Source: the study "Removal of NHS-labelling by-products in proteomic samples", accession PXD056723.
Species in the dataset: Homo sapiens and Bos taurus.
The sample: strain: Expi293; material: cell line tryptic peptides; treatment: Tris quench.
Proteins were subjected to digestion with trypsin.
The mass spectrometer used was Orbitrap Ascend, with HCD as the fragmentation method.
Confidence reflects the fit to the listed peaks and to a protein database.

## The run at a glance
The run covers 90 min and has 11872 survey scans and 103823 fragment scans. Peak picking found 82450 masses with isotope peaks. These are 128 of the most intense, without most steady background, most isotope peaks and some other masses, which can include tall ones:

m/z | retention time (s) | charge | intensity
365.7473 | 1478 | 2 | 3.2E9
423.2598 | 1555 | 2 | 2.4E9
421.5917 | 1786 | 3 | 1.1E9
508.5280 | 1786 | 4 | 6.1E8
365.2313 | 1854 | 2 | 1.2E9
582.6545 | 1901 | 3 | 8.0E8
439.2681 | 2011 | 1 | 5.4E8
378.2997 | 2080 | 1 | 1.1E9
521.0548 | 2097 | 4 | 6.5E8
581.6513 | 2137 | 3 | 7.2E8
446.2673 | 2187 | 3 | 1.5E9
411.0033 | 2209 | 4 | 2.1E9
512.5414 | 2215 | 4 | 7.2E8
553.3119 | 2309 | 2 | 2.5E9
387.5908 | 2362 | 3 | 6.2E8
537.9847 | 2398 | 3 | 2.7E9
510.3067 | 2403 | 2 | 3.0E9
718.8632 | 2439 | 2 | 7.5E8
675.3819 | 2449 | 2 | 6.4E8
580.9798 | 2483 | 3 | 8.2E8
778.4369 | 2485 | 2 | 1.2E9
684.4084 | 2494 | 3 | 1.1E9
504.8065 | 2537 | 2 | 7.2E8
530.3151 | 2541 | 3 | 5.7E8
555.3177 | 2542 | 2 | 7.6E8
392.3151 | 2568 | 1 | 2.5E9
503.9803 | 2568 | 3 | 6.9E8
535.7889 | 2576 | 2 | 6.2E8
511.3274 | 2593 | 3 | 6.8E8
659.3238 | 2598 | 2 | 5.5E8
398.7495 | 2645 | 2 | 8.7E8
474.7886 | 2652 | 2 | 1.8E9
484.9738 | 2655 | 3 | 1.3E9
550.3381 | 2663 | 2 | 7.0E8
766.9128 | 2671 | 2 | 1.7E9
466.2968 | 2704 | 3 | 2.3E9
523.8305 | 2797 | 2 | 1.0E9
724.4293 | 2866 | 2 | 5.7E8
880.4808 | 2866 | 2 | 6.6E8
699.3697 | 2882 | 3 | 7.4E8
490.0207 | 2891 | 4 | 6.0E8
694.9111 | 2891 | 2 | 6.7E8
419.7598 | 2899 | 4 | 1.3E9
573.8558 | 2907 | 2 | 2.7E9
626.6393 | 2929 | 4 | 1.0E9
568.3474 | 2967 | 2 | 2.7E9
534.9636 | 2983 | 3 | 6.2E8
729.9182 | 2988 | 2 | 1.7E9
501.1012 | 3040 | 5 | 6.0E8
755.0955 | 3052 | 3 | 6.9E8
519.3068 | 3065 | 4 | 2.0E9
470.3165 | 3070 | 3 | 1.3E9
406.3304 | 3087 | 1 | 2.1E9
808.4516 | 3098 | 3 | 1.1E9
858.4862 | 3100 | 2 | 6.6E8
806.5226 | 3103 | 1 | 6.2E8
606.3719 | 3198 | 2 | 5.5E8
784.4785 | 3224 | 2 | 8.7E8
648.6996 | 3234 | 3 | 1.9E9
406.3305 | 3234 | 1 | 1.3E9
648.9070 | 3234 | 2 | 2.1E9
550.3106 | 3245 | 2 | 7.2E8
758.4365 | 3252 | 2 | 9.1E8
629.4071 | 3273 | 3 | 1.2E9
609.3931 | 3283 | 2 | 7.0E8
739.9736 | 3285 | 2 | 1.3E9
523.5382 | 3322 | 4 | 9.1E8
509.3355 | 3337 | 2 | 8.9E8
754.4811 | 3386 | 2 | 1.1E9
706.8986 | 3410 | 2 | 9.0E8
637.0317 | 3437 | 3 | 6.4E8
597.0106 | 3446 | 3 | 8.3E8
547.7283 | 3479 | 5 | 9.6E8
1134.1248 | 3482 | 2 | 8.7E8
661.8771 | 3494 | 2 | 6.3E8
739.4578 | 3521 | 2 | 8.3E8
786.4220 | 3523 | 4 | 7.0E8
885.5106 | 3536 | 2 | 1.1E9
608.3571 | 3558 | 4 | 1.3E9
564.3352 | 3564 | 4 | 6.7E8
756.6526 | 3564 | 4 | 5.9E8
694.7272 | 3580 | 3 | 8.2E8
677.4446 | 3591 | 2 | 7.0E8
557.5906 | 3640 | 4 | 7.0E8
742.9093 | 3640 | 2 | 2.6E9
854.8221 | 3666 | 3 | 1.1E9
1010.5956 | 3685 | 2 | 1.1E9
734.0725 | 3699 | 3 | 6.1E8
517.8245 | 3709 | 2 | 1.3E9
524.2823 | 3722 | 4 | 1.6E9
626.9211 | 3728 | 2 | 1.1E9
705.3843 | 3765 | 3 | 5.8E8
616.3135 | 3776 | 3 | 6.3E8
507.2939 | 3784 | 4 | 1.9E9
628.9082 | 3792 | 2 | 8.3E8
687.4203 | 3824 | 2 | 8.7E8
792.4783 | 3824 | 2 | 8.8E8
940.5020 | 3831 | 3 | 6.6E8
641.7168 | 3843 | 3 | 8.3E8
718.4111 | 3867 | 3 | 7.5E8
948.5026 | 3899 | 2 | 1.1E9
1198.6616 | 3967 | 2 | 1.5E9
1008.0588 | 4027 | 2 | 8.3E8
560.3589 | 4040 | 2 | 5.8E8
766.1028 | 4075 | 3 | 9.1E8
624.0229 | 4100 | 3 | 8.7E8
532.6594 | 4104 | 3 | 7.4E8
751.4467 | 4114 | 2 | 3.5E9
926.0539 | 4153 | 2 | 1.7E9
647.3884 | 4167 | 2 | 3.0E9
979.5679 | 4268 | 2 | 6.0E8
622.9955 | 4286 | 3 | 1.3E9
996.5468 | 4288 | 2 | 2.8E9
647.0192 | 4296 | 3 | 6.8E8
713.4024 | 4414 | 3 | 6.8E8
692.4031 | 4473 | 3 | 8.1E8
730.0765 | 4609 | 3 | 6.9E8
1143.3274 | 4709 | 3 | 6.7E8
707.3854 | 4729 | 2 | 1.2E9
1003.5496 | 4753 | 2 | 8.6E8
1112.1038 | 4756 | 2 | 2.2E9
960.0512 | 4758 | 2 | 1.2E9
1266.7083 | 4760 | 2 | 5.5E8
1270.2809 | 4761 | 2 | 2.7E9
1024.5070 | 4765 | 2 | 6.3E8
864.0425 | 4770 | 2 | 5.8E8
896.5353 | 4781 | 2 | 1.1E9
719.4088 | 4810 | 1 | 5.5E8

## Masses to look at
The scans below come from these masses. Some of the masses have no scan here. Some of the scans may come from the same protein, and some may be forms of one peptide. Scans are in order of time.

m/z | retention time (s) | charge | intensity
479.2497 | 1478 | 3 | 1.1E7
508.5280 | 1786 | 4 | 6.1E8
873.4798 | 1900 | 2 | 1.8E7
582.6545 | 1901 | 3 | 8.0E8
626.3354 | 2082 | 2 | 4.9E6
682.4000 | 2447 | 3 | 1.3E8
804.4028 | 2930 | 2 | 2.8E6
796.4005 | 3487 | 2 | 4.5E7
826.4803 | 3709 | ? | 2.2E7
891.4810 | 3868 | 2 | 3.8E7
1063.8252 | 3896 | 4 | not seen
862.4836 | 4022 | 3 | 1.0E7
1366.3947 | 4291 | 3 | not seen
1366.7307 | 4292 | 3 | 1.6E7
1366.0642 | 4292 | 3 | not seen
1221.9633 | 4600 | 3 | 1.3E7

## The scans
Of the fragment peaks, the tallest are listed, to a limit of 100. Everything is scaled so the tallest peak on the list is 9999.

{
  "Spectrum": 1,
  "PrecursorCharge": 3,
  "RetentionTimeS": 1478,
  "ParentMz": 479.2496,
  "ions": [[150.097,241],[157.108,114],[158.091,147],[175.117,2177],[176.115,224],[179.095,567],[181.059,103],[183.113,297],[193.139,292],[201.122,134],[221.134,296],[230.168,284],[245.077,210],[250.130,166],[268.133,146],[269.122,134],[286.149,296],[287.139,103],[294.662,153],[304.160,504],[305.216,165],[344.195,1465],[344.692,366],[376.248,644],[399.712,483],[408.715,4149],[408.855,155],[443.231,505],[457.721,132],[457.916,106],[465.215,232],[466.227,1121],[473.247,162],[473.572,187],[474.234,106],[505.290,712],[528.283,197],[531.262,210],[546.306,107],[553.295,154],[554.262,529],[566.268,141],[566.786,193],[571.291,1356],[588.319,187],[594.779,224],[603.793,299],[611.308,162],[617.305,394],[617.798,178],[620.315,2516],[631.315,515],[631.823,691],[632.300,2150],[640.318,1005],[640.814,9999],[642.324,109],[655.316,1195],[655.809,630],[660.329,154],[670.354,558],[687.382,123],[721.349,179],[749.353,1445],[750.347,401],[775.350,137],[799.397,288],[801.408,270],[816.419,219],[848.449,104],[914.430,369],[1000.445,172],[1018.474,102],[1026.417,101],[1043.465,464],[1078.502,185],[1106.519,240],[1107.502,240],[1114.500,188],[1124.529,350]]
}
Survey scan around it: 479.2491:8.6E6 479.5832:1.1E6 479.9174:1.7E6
Top hit: (tmtpro)-AEDEVQRER - 99%
Protein: Heat shock 70 kDa protein 1A (HSPA1A, P0DMV8) (or a close relative)
Fragment ions: {"175.12": "y1", "304.16": "y2", "588.32": "y4", "294.66": "y4(2+)", "687.38": "y5", "344.20": "y5(2+)", "816.42": "y6", "408.72": "y6(2+)", "466.23": "y7(2+)", "376.25": "b1", "505.29": "b2", "620.32": "b3", "749.35": "b4", "566.79": "b7(2+)", "631.32": "b8(2+)", "157.11": "y1-18", "158.09": "y1-17", "286.15": "y2-18", "443.23": "y3-17", "571.29": "y4-17", "670.35": "y5-17", "799.40": "y6-17", "399.71": "y6-18(2+)", "914.43": "y7-17", "457.72": "y7-17(2+)", "1043.47": "y8-17", "473.25": "parent-18(3+)", "473.57": "parent-17(3+)", "245.08": "int. ED"}

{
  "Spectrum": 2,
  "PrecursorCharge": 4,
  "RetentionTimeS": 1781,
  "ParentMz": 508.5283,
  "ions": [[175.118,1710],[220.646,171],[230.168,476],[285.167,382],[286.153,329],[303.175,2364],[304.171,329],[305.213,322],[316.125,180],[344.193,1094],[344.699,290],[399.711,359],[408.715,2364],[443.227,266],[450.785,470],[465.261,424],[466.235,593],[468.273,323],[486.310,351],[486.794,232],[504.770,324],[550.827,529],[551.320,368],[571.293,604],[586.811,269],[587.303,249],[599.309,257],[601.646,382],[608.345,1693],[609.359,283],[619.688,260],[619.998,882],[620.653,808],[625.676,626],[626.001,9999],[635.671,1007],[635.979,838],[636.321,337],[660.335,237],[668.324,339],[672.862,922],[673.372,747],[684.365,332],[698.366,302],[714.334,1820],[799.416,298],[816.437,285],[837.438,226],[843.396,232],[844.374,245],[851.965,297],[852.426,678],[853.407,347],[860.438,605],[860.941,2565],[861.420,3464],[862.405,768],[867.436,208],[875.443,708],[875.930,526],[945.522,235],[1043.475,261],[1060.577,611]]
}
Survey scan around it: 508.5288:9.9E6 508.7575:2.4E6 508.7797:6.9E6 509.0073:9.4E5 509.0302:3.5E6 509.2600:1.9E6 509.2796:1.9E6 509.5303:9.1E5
Against scan 1, the neutral mass is about 595.36 Da heavier. Recurring here: that scan's y1, y5(2+), y6, y6(2+) and y7(2+).
Top hit: (tmtpro)-YK(tmtpro)AEDEVQRER - 99%
Protein: Heat shock 70 kDa protein 1A (HSPA1A, P0DMV8) (or a close relative)
Fragment ions: {"175.12": "y1", "344.19": "y5(2+)", "816.44": "y6", "408.72": "y6(2+)", "466.24": "y7(2+)", "468.27": "b1", "450.79": "b2(2+)", "486.31": "b3(2+)", "550.83": "b4(2+)", "608.35": "b5(2+)", "672.86": "b6(2+)", "286.15": "y2-18", "443.23": "y3-17", "571.29": "y4-17", "799.42": "y6-17", "399.71": "y6-18(2+)", "1043.48": "y8-17", "305.21": "tag ion"}

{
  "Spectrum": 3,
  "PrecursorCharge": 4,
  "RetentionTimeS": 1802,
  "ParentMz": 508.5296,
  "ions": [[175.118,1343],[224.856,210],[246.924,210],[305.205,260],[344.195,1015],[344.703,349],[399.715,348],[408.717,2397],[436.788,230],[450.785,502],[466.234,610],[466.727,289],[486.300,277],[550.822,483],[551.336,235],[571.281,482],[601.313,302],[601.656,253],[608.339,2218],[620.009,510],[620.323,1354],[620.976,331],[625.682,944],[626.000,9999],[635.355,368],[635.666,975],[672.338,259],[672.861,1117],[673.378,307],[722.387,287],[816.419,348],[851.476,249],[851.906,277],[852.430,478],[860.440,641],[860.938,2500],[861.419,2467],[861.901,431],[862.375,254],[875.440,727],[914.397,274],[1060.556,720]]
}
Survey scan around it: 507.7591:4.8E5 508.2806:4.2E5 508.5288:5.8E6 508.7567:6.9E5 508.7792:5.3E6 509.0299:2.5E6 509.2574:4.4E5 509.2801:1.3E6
The same precursor as scan 2 and at about the same time. Shared peaks include scan 2's b4(2+), b5(2+), b6(2+), y1, y5(2+), y6, y6(2+) and y7(2+).
Top hit: (tmtpro)-YK(tmtpro)AEDEVQRER - 99%
Protein: Heat shock 70 kDa protein 1A (HSPA1A, P0DMV8) (or a close relative)
Fragment ions: {"175.12": "y1", "344.20": "y5(2+)", "816.42": "y6", "408.72": "y6(2+)", "466.23": "y7(2+)", "450.79": "b2(2+)", "486.30": "b3(2+)", "550.82": "b4(2+)", "608.34": "b5(2+)", "672.86": "b6(2+)", "722.39": "b7(2+)", "571.28": "y4-17", "399.72": "y6-18(2+)"}

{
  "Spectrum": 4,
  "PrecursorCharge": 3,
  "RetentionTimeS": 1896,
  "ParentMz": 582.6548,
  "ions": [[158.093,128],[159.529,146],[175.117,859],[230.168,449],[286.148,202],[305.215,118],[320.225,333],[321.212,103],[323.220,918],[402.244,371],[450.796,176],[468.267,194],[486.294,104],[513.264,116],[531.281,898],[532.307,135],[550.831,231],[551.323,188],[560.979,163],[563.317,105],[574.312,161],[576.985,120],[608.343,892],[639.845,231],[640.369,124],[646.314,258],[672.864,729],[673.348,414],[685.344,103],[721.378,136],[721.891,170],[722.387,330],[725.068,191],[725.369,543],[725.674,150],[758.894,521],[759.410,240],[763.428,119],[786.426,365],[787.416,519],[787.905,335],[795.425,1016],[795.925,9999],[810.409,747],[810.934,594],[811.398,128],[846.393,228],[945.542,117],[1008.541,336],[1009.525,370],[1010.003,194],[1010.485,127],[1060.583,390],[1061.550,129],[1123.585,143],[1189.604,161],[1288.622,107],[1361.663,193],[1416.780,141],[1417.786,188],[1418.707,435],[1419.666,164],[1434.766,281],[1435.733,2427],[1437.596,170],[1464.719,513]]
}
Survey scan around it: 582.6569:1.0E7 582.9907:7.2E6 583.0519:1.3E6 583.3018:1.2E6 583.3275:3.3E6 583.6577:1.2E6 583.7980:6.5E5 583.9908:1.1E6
Against scan 2, this peptide measures about 285.14 Da lighter. The peaks in common include that scan's b1, b2(2+), b4(2+), b5(2+), b6(2+) and y1.
Top hit: (tmtpro)-YK(tmtpro)AEDEVQR - 99%
Protein: Heat shock 70 kDa protein 1A (HSPA1A, P0DMV8) (or a close relative)
Fragment ions: {"175.12": "y1", "402.24": "y3", "531.28": "y4", "646.31": "y5", "846.39": "y7", "639.85": "y8(2+)", "468.27": "b1", "450.80": "b2(2+)", "550.83": "b4(2+)", "608.34": "b5(2+)", "672.86": "b6(2+)", "722.39": "b7(2+)", "786.43": "b8(2+)", "158.09": "y1-17", "286.15": "y2-17", "576.99": "parent-17(3+)", "305.22": "tag ion"}

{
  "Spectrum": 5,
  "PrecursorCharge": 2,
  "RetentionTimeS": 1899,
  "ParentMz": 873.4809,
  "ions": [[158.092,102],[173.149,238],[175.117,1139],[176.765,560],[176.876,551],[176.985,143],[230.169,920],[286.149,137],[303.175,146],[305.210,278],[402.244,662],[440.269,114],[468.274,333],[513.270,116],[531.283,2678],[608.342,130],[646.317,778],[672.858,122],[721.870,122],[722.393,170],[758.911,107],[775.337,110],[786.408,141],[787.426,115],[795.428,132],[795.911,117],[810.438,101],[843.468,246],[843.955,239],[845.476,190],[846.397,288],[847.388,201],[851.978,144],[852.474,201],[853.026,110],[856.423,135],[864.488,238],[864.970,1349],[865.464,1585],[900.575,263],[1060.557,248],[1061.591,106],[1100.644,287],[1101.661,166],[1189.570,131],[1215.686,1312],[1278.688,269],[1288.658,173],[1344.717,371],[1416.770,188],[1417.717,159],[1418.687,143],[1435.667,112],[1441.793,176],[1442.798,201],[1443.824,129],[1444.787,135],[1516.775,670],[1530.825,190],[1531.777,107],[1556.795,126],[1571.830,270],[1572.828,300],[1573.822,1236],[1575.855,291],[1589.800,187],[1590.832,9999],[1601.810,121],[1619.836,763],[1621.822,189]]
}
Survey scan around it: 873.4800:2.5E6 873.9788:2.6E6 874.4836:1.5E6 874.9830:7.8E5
Same neutral mass as scan 4, at another charge and at about the same time. The peaks in common include scan 4's b5(2+), b6(2+), b7(2+), y1, y3, y4, y5 and y7.
Top hit: (tmtpro)-YK(tmtpro)AEDEVQR - 99%
Protein: Heat shock 70 kDa protein 1A (HSPA1A, P0DMV8) (or a close relative)
Fragment ions: {"175.12": "y1", "303.18": "y2", "402.24": "y3", "531.28": "y4", "646.32": "y5", "846.40": "y7", "1278.69": "y8", "468.27": "b1", "900.58": "b2", "1100.64": "b4", "1215.69": "b5", "608.34": "b5(2+)", "1344.72": "b6", "672.86": "b6(2+)", "722.39": "b7(2+)", "1571.83": "b8", "158.09": "y1-17", "286.15": "y2-17", "513.27": "y4-18", "864.49": "parent-18(2+)", "864.97": "parent-17(2+)", "305.21": "tag ion", "865.46": "parent-17(2+) 13C", "1572.83": "b8 13C"}

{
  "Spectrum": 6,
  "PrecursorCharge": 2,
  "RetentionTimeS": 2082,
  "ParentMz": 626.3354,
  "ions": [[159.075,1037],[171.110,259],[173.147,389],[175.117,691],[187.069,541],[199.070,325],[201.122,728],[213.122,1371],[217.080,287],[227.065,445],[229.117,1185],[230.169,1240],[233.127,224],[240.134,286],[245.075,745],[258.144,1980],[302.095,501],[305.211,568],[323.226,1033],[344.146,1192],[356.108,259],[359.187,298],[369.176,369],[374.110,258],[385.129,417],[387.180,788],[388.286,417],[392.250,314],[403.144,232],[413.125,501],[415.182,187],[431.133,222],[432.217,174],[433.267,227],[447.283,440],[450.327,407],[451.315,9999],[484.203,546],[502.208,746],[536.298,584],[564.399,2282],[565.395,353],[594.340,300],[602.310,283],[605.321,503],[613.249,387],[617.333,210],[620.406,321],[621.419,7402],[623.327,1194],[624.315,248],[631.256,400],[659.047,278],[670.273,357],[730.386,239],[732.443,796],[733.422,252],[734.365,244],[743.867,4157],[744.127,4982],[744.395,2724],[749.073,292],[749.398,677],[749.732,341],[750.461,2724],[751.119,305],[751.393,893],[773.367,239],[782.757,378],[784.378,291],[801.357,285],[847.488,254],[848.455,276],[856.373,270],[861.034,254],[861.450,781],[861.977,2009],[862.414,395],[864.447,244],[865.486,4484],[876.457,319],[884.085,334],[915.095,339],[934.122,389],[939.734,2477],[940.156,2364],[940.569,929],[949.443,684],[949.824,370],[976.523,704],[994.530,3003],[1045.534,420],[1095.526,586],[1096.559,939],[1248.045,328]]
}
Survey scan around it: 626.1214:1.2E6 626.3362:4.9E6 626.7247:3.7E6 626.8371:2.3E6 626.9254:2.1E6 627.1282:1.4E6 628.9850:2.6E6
Top hit: SAVEDEGLK(tmtpro) - 99%
Protein: Heat shock 70 kDa protein 1A (HSPA1A, P0DMV8) (or a close relative)
Fragment ions: {"451.32": "y1", "564.40": "y2", "621.42": "y3", "750.46": "y4", "865.49": "y5", "994.53": "y6", "159.08": "b2", "258.14": "b3", "387.18": "b4", "502.21": "b5", "631.26": "b6", "801.36": "b8", "732.44": "y4-18", "848.46": "y5-17", "976.52": "y6-18", "240.13": "b3-18", "369.18": "b4-18", "484.20": "b5-18", "359.19": "a4", "617.33": "parent-18(2+)", "171.11": "int. AV", "187.07": "int. EG", "201.12": "int. VE-28", "217.08": "int. ED-28", "227.07": "int. ED-18", "229.12": "int. VE", "245.08": "int. ED", "302.10": "int. DEG", "415.18": "int. AVED", "305.21": "tag ion"}

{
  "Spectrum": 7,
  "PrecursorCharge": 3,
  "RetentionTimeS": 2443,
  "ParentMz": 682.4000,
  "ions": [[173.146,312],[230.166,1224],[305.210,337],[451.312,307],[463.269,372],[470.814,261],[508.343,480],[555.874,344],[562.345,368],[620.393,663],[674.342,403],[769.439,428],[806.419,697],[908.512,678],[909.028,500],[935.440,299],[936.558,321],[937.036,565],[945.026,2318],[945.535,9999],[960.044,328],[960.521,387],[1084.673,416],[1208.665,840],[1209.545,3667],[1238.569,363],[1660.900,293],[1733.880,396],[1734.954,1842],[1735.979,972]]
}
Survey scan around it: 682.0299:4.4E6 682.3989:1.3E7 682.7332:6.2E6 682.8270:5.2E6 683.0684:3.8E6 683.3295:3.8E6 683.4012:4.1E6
Top hit: (tmtpro)-SAVEDEGLK(tmtpro)GK(tmtpro) - 90%
Protein: Heat shock 70 kDa protein 1A (HSPA1A, P0DMV8) (or a close relative)
Fragment ions: {"451.31": "y1", "508.34": "y2", "470.81": "y3(2+)", "555.87": "y5(2+)", "620.39": "y6(2+)", "562.35": "b3", "806.42": "b5", "935.44": "b6", "769.44": "b9(2+)", "305.21": "tag ion"}

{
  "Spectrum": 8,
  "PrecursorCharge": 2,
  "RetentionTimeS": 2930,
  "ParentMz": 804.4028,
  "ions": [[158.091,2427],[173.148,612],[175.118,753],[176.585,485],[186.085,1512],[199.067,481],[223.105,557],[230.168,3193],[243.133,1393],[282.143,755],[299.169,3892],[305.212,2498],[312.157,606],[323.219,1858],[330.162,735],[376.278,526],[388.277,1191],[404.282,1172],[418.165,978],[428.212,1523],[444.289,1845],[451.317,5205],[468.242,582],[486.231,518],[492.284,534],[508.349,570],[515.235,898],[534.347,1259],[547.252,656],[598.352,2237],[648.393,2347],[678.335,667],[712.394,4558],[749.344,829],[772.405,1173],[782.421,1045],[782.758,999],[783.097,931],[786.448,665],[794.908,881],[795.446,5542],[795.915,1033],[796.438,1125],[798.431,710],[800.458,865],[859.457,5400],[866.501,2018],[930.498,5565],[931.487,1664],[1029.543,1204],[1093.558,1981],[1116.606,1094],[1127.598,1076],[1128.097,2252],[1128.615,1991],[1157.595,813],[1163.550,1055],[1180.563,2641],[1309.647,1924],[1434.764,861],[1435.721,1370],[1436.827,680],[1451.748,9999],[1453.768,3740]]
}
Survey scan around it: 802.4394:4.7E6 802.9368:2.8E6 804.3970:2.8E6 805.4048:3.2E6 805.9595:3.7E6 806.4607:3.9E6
Top hit: NALESYAFNM(ox)K(tmtpro) - 99%
Protein: Heat shock 70 kDa protein 1A (HSPA1A, P0DMV8) (or a close relative)
Fragment ions: {"451.32": "y1", "598.35": "y2", "712.39": "y3", "859.46": "y4", "930.50": "y5", "1093.56": "y6", "1309.65": "y8", "186.09": "b2", "299.17": "b3", "428.21": "b4", "749.34": "b7", "648.39": "y3-64", "866.50": "y5-64", "282.14": "b3-17", "158.09": "a2", "772.41": "parent-64(2+)", "330.16": "int. LES", "305.21": "tag ion"}

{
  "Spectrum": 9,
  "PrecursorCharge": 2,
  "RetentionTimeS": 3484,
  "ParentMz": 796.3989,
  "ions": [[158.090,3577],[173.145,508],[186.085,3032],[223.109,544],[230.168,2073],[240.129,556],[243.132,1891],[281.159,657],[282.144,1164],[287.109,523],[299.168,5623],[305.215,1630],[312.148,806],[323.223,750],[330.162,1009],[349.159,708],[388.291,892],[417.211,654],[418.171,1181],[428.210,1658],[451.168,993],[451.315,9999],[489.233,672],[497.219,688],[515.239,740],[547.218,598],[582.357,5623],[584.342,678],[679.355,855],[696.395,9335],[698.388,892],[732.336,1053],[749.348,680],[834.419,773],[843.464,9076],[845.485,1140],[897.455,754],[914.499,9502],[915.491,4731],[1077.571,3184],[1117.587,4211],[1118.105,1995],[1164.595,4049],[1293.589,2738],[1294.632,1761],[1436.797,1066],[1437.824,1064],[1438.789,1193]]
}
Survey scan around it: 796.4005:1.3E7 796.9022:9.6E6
Compared with scan 8, this peptide measures about 16.01 Da lighter. Shared peaks include that scan's b2, b3, b4, b7 and y1. Moved by the same mass: scan 8's y2 to 582.36, y3 to 696.40, y4 to 843.46, y5 to 914.50, y6 to 1077.57.
Top hit: NALESYAFNMK(tmtpro) - 99%
Protein: Heat shock 70 kDa protein 1A (HSPA1A, P0DMV8) (or a close relative)
Fragment ions: {"451.32": "y1", "582.36": "y2", "696.40": "y3", "843.46": "y4", "914.50": "y5", "1077.57": "y6", "1164.60": "y7", "186.09": "b2", "299.17": "b3", "428.21": "b4", "515.24": "b5", "749.35": "b7", "281.16": "b3-18", "282.14": "b3-17", "158.09": "a2", "243.13": "int. LE", "330.16": "int. LES"}

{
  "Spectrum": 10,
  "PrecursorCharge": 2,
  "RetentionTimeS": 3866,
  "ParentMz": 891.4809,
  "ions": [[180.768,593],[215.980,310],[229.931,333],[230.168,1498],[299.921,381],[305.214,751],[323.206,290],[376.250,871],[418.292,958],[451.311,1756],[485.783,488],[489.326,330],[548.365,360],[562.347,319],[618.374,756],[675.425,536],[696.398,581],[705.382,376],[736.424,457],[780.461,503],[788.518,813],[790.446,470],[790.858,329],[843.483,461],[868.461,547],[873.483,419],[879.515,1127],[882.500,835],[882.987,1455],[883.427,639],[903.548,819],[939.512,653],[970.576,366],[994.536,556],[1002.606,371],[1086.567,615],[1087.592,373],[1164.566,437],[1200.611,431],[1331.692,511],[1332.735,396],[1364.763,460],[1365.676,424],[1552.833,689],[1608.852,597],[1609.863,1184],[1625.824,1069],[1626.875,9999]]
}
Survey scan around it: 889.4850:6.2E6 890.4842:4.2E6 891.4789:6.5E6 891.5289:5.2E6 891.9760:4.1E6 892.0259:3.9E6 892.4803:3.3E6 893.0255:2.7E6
Relative to scan 9, the neutral mass is about 190.16 Da heavier. The peaks in common include that scan's y1, y3 and y4. Shifted by that mass: scan 9's b2 to 376.25 (b1 here), b3 to 489.33 (b2 here), b4 to 618.37 (b3 here), b7 to 939.51 (b6 here).
Top hit: (tmtpro)-ALESYAFNMK(tmtpro) - 99%
Protein: Heat shock 70 kDa protein 1A (HSPA1A, P0DMV8) (or a close relative)
Fragment ions: {"451.31": "y1", "696.40": "y3", "843.48": "y4", "376.25": "b1", "489.33": "b2", "618.37": "b3", "868.46": "b5", "939.51": "b6", "1086.57": "b7", "1200.61": "b8", "882.99": "parent-17(2+)", "305.21": "tag ion"}

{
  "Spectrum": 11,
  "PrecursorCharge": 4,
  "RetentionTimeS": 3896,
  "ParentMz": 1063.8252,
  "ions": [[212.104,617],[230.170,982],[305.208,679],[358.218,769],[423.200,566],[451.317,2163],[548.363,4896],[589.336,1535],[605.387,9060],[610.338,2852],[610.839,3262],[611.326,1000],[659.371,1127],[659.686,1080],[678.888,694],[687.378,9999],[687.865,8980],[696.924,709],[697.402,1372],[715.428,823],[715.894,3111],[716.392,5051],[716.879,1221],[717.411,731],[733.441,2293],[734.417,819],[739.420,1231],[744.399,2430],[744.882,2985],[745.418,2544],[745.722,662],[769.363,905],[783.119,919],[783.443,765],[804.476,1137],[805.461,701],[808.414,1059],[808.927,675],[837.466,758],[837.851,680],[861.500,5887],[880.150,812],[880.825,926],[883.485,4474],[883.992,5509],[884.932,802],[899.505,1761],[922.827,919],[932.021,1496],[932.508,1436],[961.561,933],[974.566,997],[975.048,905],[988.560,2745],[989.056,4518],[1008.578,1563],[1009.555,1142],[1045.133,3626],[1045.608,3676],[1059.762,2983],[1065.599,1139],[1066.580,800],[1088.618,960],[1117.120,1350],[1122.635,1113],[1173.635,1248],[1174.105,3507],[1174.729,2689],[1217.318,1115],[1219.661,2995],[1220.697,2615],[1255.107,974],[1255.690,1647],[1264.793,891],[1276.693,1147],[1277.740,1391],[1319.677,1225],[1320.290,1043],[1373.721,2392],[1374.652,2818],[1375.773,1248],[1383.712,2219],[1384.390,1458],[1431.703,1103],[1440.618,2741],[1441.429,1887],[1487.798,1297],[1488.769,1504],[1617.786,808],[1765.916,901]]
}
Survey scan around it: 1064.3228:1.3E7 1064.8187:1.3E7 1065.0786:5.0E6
Top hit: (tmtpro)-RK(tmtpro)ELEQVC(cam)NPIISGLYQGAGGPGPGGFGAQGPK(tmtpro) - 99%
Protein: Heat shock 70 kDa protein 1A (HSPA1A, P0DMV8)
Fragment ions: {"451.32": "y1", "548.36": "y2", "605.39": "y3", "733.44": "y4", "804.48": "y5", "861.50": "y6", "1008.58": "y7", "1065.60": "y8", "1122.64": "y9", "1219.66": "y10", "610.34": "y10(2+)", "1276.69": "y11", "1373.72": "y12", "687.38": "y12(2+)", "715.89": "y13(2+)", "1487.80": "y14", "744.40": "y14(2+)", "808.41": "y16(2+)", "1264.79": "b5", "696.92": "b6(2+)", "883.49": "b9(2+)", "589.34": "b9(3+)", "932.02": "b10(2+)", "988.56": "b11(2+)", "659.37": "b11(3+)", "1088.62": "b13(2+)", "1117.12": "b14(2+)", "610.84": "y10(2+) 13C", "716.39": "y13(2+) 13C", "883.99": "b9(2+) 13C", "989.06": "b11(2+) 13C"}

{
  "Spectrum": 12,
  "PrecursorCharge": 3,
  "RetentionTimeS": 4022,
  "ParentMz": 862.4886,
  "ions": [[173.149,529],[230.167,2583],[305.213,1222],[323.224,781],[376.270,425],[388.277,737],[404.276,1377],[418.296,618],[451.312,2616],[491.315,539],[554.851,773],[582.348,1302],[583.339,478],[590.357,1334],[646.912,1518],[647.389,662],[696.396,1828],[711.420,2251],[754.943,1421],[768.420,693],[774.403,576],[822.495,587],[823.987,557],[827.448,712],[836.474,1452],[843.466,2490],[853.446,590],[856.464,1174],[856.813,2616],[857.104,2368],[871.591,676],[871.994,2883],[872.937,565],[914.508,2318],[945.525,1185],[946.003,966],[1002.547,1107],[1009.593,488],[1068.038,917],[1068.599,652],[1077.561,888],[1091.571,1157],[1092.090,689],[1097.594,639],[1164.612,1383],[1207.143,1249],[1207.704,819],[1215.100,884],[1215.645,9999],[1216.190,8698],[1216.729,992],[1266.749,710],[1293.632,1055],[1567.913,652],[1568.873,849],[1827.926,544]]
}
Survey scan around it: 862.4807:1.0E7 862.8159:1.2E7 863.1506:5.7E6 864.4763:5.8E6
Relative to scan 10, the neutral mass is about 803.50 Da heavier. Recurring here: scan 10's y1, y3 and y4.
Top hit: (tmtpro)-VSAK(tmtpro)NALESYAFNMK(tmtpro) - 99%
Protein: Heat shock 70 kDa protein 1A (HSPA1A, P0DMV8) (or a close relative)
Fragment ions: {"451.31": "y1", "582.35": "y2", "696.40": "y3", "843.47": "y4", "914.51": "y5", "1077.56": "y6", "1164.61": "y7", "1293.63": "y8", "1091.57": "y14(2+)", "404.28": "b1", "491.32": "b2", "554.85": "b5(2+)", "590.36": "b6(2+)", "646.91": "b7(2+)", "711.42": "b8(2+)", "754.94": "b9(2+)", "836.47": "b10(2+)", "871.99": "b11(2+)", "945.53": "b12(2+)", "1002.55": "b13(2+)", "856.46": "parent-18(3+)", "856.81": "parent-17(3+)", "305.21": "tag ion"}

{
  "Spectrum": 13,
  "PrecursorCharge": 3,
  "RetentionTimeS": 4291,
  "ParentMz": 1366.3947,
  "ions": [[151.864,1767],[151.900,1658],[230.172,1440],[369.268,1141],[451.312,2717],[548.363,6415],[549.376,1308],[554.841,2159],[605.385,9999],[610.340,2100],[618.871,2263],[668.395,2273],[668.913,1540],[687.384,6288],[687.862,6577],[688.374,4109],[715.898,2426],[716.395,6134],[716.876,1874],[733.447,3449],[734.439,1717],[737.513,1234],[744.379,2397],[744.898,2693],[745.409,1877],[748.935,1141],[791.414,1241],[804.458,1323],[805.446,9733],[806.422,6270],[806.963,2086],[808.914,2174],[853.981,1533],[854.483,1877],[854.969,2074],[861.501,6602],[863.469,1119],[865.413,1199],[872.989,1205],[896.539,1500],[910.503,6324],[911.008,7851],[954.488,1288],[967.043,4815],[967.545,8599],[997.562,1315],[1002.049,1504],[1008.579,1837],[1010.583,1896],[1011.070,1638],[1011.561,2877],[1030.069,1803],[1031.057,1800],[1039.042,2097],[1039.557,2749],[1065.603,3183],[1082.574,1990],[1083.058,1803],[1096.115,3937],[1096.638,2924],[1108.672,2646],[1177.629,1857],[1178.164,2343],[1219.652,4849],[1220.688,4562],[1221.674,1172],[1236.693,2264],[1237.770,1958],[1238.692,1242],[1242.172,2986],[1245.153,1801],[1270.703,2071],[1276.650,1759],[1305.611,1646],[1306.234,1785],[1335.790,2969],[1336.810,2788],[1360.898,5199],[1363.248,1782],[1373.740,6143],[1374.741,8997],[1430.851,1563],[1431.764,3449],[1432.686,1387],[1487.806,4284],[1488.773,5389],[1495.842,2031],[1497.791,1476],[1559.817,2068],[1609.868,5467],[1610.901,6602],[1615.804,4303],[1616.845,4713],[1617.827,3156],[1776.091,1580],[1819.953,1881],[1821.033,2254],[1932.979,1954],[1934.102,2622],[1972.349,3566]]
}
Top hit: unidentified

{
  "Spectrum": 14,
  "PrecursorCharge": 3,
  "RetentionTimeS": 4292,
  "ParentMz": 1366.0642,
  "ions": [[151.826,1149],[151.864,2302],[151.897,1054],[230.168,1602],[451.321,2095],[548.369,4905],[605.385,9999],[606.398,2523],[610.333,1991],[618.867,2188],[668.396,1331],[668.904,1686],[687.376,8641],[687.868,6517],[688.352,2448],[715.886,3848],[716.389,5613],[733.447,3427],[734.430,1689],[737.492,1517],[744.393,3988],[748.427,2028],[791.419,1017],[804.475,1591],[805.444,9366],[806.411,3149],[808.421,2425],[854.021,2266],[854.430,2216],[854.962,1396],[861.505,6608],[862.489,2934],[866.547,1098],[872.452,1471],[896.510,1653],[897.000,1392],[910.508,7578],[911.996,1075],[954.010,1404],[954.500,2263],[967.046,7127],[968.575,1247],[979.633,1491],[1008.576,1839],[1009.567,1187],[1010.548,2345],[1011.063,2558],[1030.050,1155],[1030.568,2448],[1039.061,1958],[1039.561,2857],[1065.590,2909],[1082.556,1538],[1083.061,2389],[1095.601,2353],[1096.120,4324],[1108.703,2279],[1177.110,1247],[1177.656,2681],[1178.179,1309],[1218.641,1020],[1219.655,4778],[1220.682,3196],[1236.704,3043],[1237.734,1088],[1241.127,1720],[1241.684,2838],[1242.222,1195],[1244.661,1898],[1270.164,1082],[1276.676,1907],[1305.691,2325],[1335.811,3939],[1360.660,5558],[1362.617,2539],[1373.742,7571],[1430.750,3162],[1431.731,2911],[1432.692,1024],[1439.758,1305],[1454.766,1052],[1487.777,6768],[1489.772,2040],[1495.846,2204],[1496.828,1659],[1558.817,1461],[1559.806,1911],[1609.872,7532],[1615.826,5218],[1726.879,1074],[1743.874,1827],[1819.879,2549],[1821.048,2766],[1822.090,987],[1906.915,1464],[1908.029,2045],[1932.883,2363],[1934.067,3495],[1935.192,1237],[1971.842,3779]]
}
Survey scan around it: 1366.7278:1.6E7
Against scan 11, this peptide measures about 156.10 Da lighter. The peaks in common include scan 11's y10(2+), y11, y12, y12(2+), y13(2+), y14, y14(2+) and y16(2+). Shifted by that mass, divided by the ion's charge: scan 11's b5 to 1108.70 (b4 here), b6(2+) to 618.87 (b5(2+) here), b9(2+) to 805.44 (b8(2+) here), b11(2+) to 910.51 (b10(2+) here).
Top hit: (tmtpro)-K(tmtpro)ELEQVC(cam)NPIISGLYQGAGGPGPGGFGAQGPK(tmtpro) - 99%
Protein: Heat shock 70 kDa protein 1A (HSPA1A, P0DMV8)
Fragment ions: {"451.32": "y1", "548.37": "y2", "605.39": "y3", "733.45": "y4", "804.48": "y5", "861.51": "y6", "1008.58": "y7", "1065.59": "y8", "1219.66": "y10", "610.33": "y10(2+)", "1276.68": "y11", "1373.74": "y12", "687.38": "y12(2+)", "1430.75": "y13", "715.89": "y13(2+)", "1487.78": "y14", "744.39": "y14(2+)", "1558.82": "y15", "1615.83": "y16", "808.42": "y16(2+)", "1743.87": "y17", "872.45": "y17(2+)", "1010.55": "y19(2+)", "1039.06": "y20(2+)", "1082.56": "y21(2+)", "866.55": "b2", "979.63": "b3", "1108.70": "b4", "618.87": "b5(2+)", "1335.81": "b6", "668.40": "b6(2+)", "1495.85": "b7", "748.43": "b7(2+)", "1609.87": "b8", "805.44": "b8(2+)", "910.51": "b10(2+)", "967.05": "b11(2+)", "1095.60": "b14(2+)", "1726.88": "y17-17", "1030.05": "b13-18(2+)", "1030.57": "b13-17(2+)", "668.90": "b6(2+) 13C", "716.39": "y13(2+) 13C", "1039.56": "y20(2+) 13C", "1083.06": "y21(2+) 13C"}

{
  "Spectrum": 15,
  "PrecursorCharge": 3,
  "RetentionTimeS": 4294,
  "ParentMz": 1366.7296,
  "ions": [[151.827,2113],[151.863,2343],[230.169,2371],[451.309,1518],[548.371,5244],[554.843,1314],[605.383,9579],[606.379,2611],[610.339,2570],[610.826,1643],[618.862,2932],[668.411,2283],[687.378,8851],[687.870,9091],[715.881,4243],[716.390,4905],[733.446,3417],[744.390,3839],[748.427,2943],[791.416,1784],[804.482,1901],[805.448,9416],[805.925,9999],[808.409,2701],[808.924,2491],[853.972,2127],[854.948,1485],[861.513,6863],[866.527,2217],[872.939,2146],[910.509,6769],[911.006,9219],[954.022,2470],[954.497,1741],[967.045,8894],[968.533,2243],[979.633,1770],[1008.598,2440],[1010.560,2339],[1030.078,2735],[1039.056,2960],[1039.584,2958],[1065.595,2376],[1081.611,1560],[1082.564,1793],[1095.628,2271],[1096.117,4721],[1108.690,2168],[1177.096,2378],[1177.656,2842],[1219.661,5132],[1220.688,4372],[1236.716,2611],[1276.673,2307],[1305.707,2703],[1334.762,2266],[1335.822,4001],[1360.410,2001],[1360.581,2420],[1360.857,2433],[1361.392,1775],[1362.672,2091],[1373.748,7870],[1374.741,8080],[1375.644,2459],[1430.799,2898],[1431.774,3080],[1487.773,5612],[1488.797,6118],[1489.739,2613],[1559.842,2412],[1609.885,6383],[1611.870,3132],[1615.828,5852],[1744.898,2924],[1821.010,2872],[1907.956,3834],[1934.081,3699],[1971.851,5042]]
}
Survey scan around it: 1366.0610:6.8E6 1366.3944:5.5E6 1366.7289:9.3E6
Top hit: (tmtpro)-K(tmtpro)ELEQVC(cam)NPIISGLYQGAGGPGPGGFGAQGPK(tmtpro) isolated at M+2 - 60% / (tmtpro)-K(tmtpro)ELEQVC(cam)NPIISGLYQ(deam)GAGGPGPGGFGAQGPK(tmtpro) isolated at M+1 - 40%
The extra dalton could be deamidation or an isotope peak.
Protein: Heat shock 70 kDa protein 1A (HSPA1A, P0DMV8)
Fragment ions (top candidate): {"548.37": "y2", "605.38": "y3", "733.45": "y4", "804.48": "y5", "861.51": "y6", "1008.60": "y7", "1065.60": "y8", "1219.66": "y10", "610.34": "y10(2+)", "1276.67": "y11", "1373.75": "y12", "687.38": "y12(2+)", "1430.80": "y13", "715.88": "y13(2+)", "1487.77": "y14", "744.39": "y14(2+)", "1615.83": "y16", "1039.06": "y20(2+)", "1082.56": "y21(2+)", "979.63": "b3", "1108.69": "b4", "554.84": "b4(2+)", "1335.82": "b6", "668.41": "b6(2+)", "748.43": "b7(2+)", "1609.89": "b8", "805.45": "b8(2+)", "853.97": "b9(2+)", "910.51": "b10(2+)", "967.05": "b11(2+)", "1010.56": "b12(2+)", "1095.63": "b14(2+)", "1030.08": "b13-18(2+)", "1360.41": "parent-17(3+)", "911.01": "b10(2+) 13C", "1374.74": "y12 13C"}

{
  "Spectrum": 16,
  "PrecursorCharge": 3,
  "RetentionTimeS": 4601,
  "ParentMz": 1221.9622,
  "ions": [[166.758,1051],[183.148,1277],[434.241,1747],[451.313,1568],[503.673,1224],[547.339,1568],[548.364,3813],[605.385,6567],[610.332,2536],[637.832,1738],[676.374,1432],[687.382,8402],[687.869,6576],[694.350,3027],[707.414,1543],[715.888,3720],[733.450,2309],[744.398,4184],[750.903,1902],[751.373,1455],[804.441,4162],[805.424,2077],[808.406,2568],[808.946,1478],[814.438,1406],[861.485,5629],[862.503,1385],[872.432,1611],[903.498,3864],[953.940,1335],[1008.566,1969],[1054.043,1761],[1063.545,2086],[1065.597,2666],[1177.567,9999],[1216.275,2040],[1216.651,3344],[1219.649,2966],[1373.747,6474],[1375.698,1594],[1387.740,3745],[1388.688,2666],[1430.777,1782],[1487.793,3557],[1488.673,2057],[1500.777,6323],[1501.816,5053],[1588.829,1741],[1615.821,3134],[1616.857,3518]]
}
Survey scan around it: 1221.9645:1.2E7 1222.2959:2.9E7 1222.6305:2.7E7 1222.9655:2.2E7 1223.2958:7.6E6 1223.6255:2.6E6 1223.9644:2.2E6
Compared with scan 14, this peptide measures about 432.31 Da lighter. Shared peaks include scan 14's y10(2+), y12, y12(2+), y13, y13(2+), y14, y14(2+) and y16. Shifted by that mass: scan 14's b3 to 547.34 (b2 here), b6 to 903.50 (b5 here), b7 to 1063.55 (b6 here), b8 to 1177.57 (b7 here).
Top hit: (tmtpro)-ELEQVC(cam)NPIISGLYQGAGGPGPGGFGAQGPK(tmtpro) - 99%
Protein: Heat shock 70 kDa protein 1A (HSPA1A, P0DMV8)
Fragment ions: {"451.31": "y1", "548.36": "y2", "605.39": "y3", "733.45": "y4", "1008.57": "y7", "1065.60": "y8", "610.33": "y10(2+)", "1373.75": "y12", "687.38": "y12(2+)", "1430.78": "y13", "715.89": "y13(2+)", "1487.79": "y14", "744.40": "y14(2+)", "1615.82": "y16", "547.34": "b2", "676.37": "b3", "804.44": "b4", "903.50": "b5", "1063.55": "b6", "1177.57": "b7", "1387.74": "b9", "1500.78": "b10", "1216.28": "parent-17(3+)"}

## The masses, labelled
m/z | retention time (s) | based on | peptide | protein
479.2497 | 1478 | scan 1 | (tmtpro)-AEDEVQRER | HSPA1A (or a close relative)
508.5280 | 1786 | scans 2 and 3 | (tmtpro)-YK(tmtpro)AEDEVQRER | HSPA1A (or a close relative)
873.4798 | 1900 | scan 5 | (tmtpro)-YK(tmtpro)AEDEVQR | HSPA1A (or a close relative)
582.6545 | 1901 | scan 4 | (tmtpro)-YK(tmtpro)AEDEVQR | HSPA1A (or a close relative)
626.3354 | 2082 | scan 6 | SAVEDEGLK(tmtpro) | HSPA1A (or a close relative)
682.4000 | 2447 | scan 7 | (tmtpro)-SAVEDEGLK(tmtpro)GK(tmtpro) | HSPA1A (or a close relative)
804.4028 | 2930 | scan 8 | NALESYAFNM(ox)K(tmtpro) | HSPA1A (or a close relative)
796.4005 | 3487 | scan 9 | NALESYAFNMK(tmtpro) | HSPA1A (or a close relative)
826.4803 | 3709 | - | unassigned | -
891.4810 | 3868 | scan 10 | (tmtpro)-ALESYAFNMK(tmtpro) | HSPA1A (or a close relative)
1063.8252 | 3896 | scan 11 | (tmtpro)-RK(tmtpro)ELEQVC(cam)NPIISGLYQGAGGPGPGGFGAQGPK(tmtpro) | HSPA1A
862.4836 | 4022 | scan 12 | (tmtpro)-VSAK(tmtpro)NALESYAFNMK(tmtpro) | HSPA1A (or a close relative)
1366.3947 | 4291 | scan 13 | unassigned | -
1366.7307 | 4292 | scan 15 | (tmtpro)-K(tmtpro)ELEQVC(cam)NPIISGLYQGAGGPGPGGFGAQGPK(tmtpro) isolated at M+2 (uncertain) | HSPA1A
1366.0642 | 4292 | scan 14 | (tmtpro)-K(tmtpro)ELEQVC(cam)NPIISGLYQGAGGPGPGGFGAQGPK(tmtpro) | HSPA1A
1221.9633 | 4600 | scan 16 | (tmtpro)-ELEQVC(cam)NPIISGLYQGAGGPGPGGFGAQGPK(tmtpro) | HSPA1A

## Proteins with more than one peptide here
- Scans 1, 2, 3, 4, 5, 6, 7, 8, 9, 10, 11, 12, 14, 15 and 16: 11 peptides of Heat shock 70 kDa protein 1A (HSPA1A, P0DMV8). These scans cover residues 525-561 and 596-628 of its 641 residues. 8 of the peptides could also come from a close relative.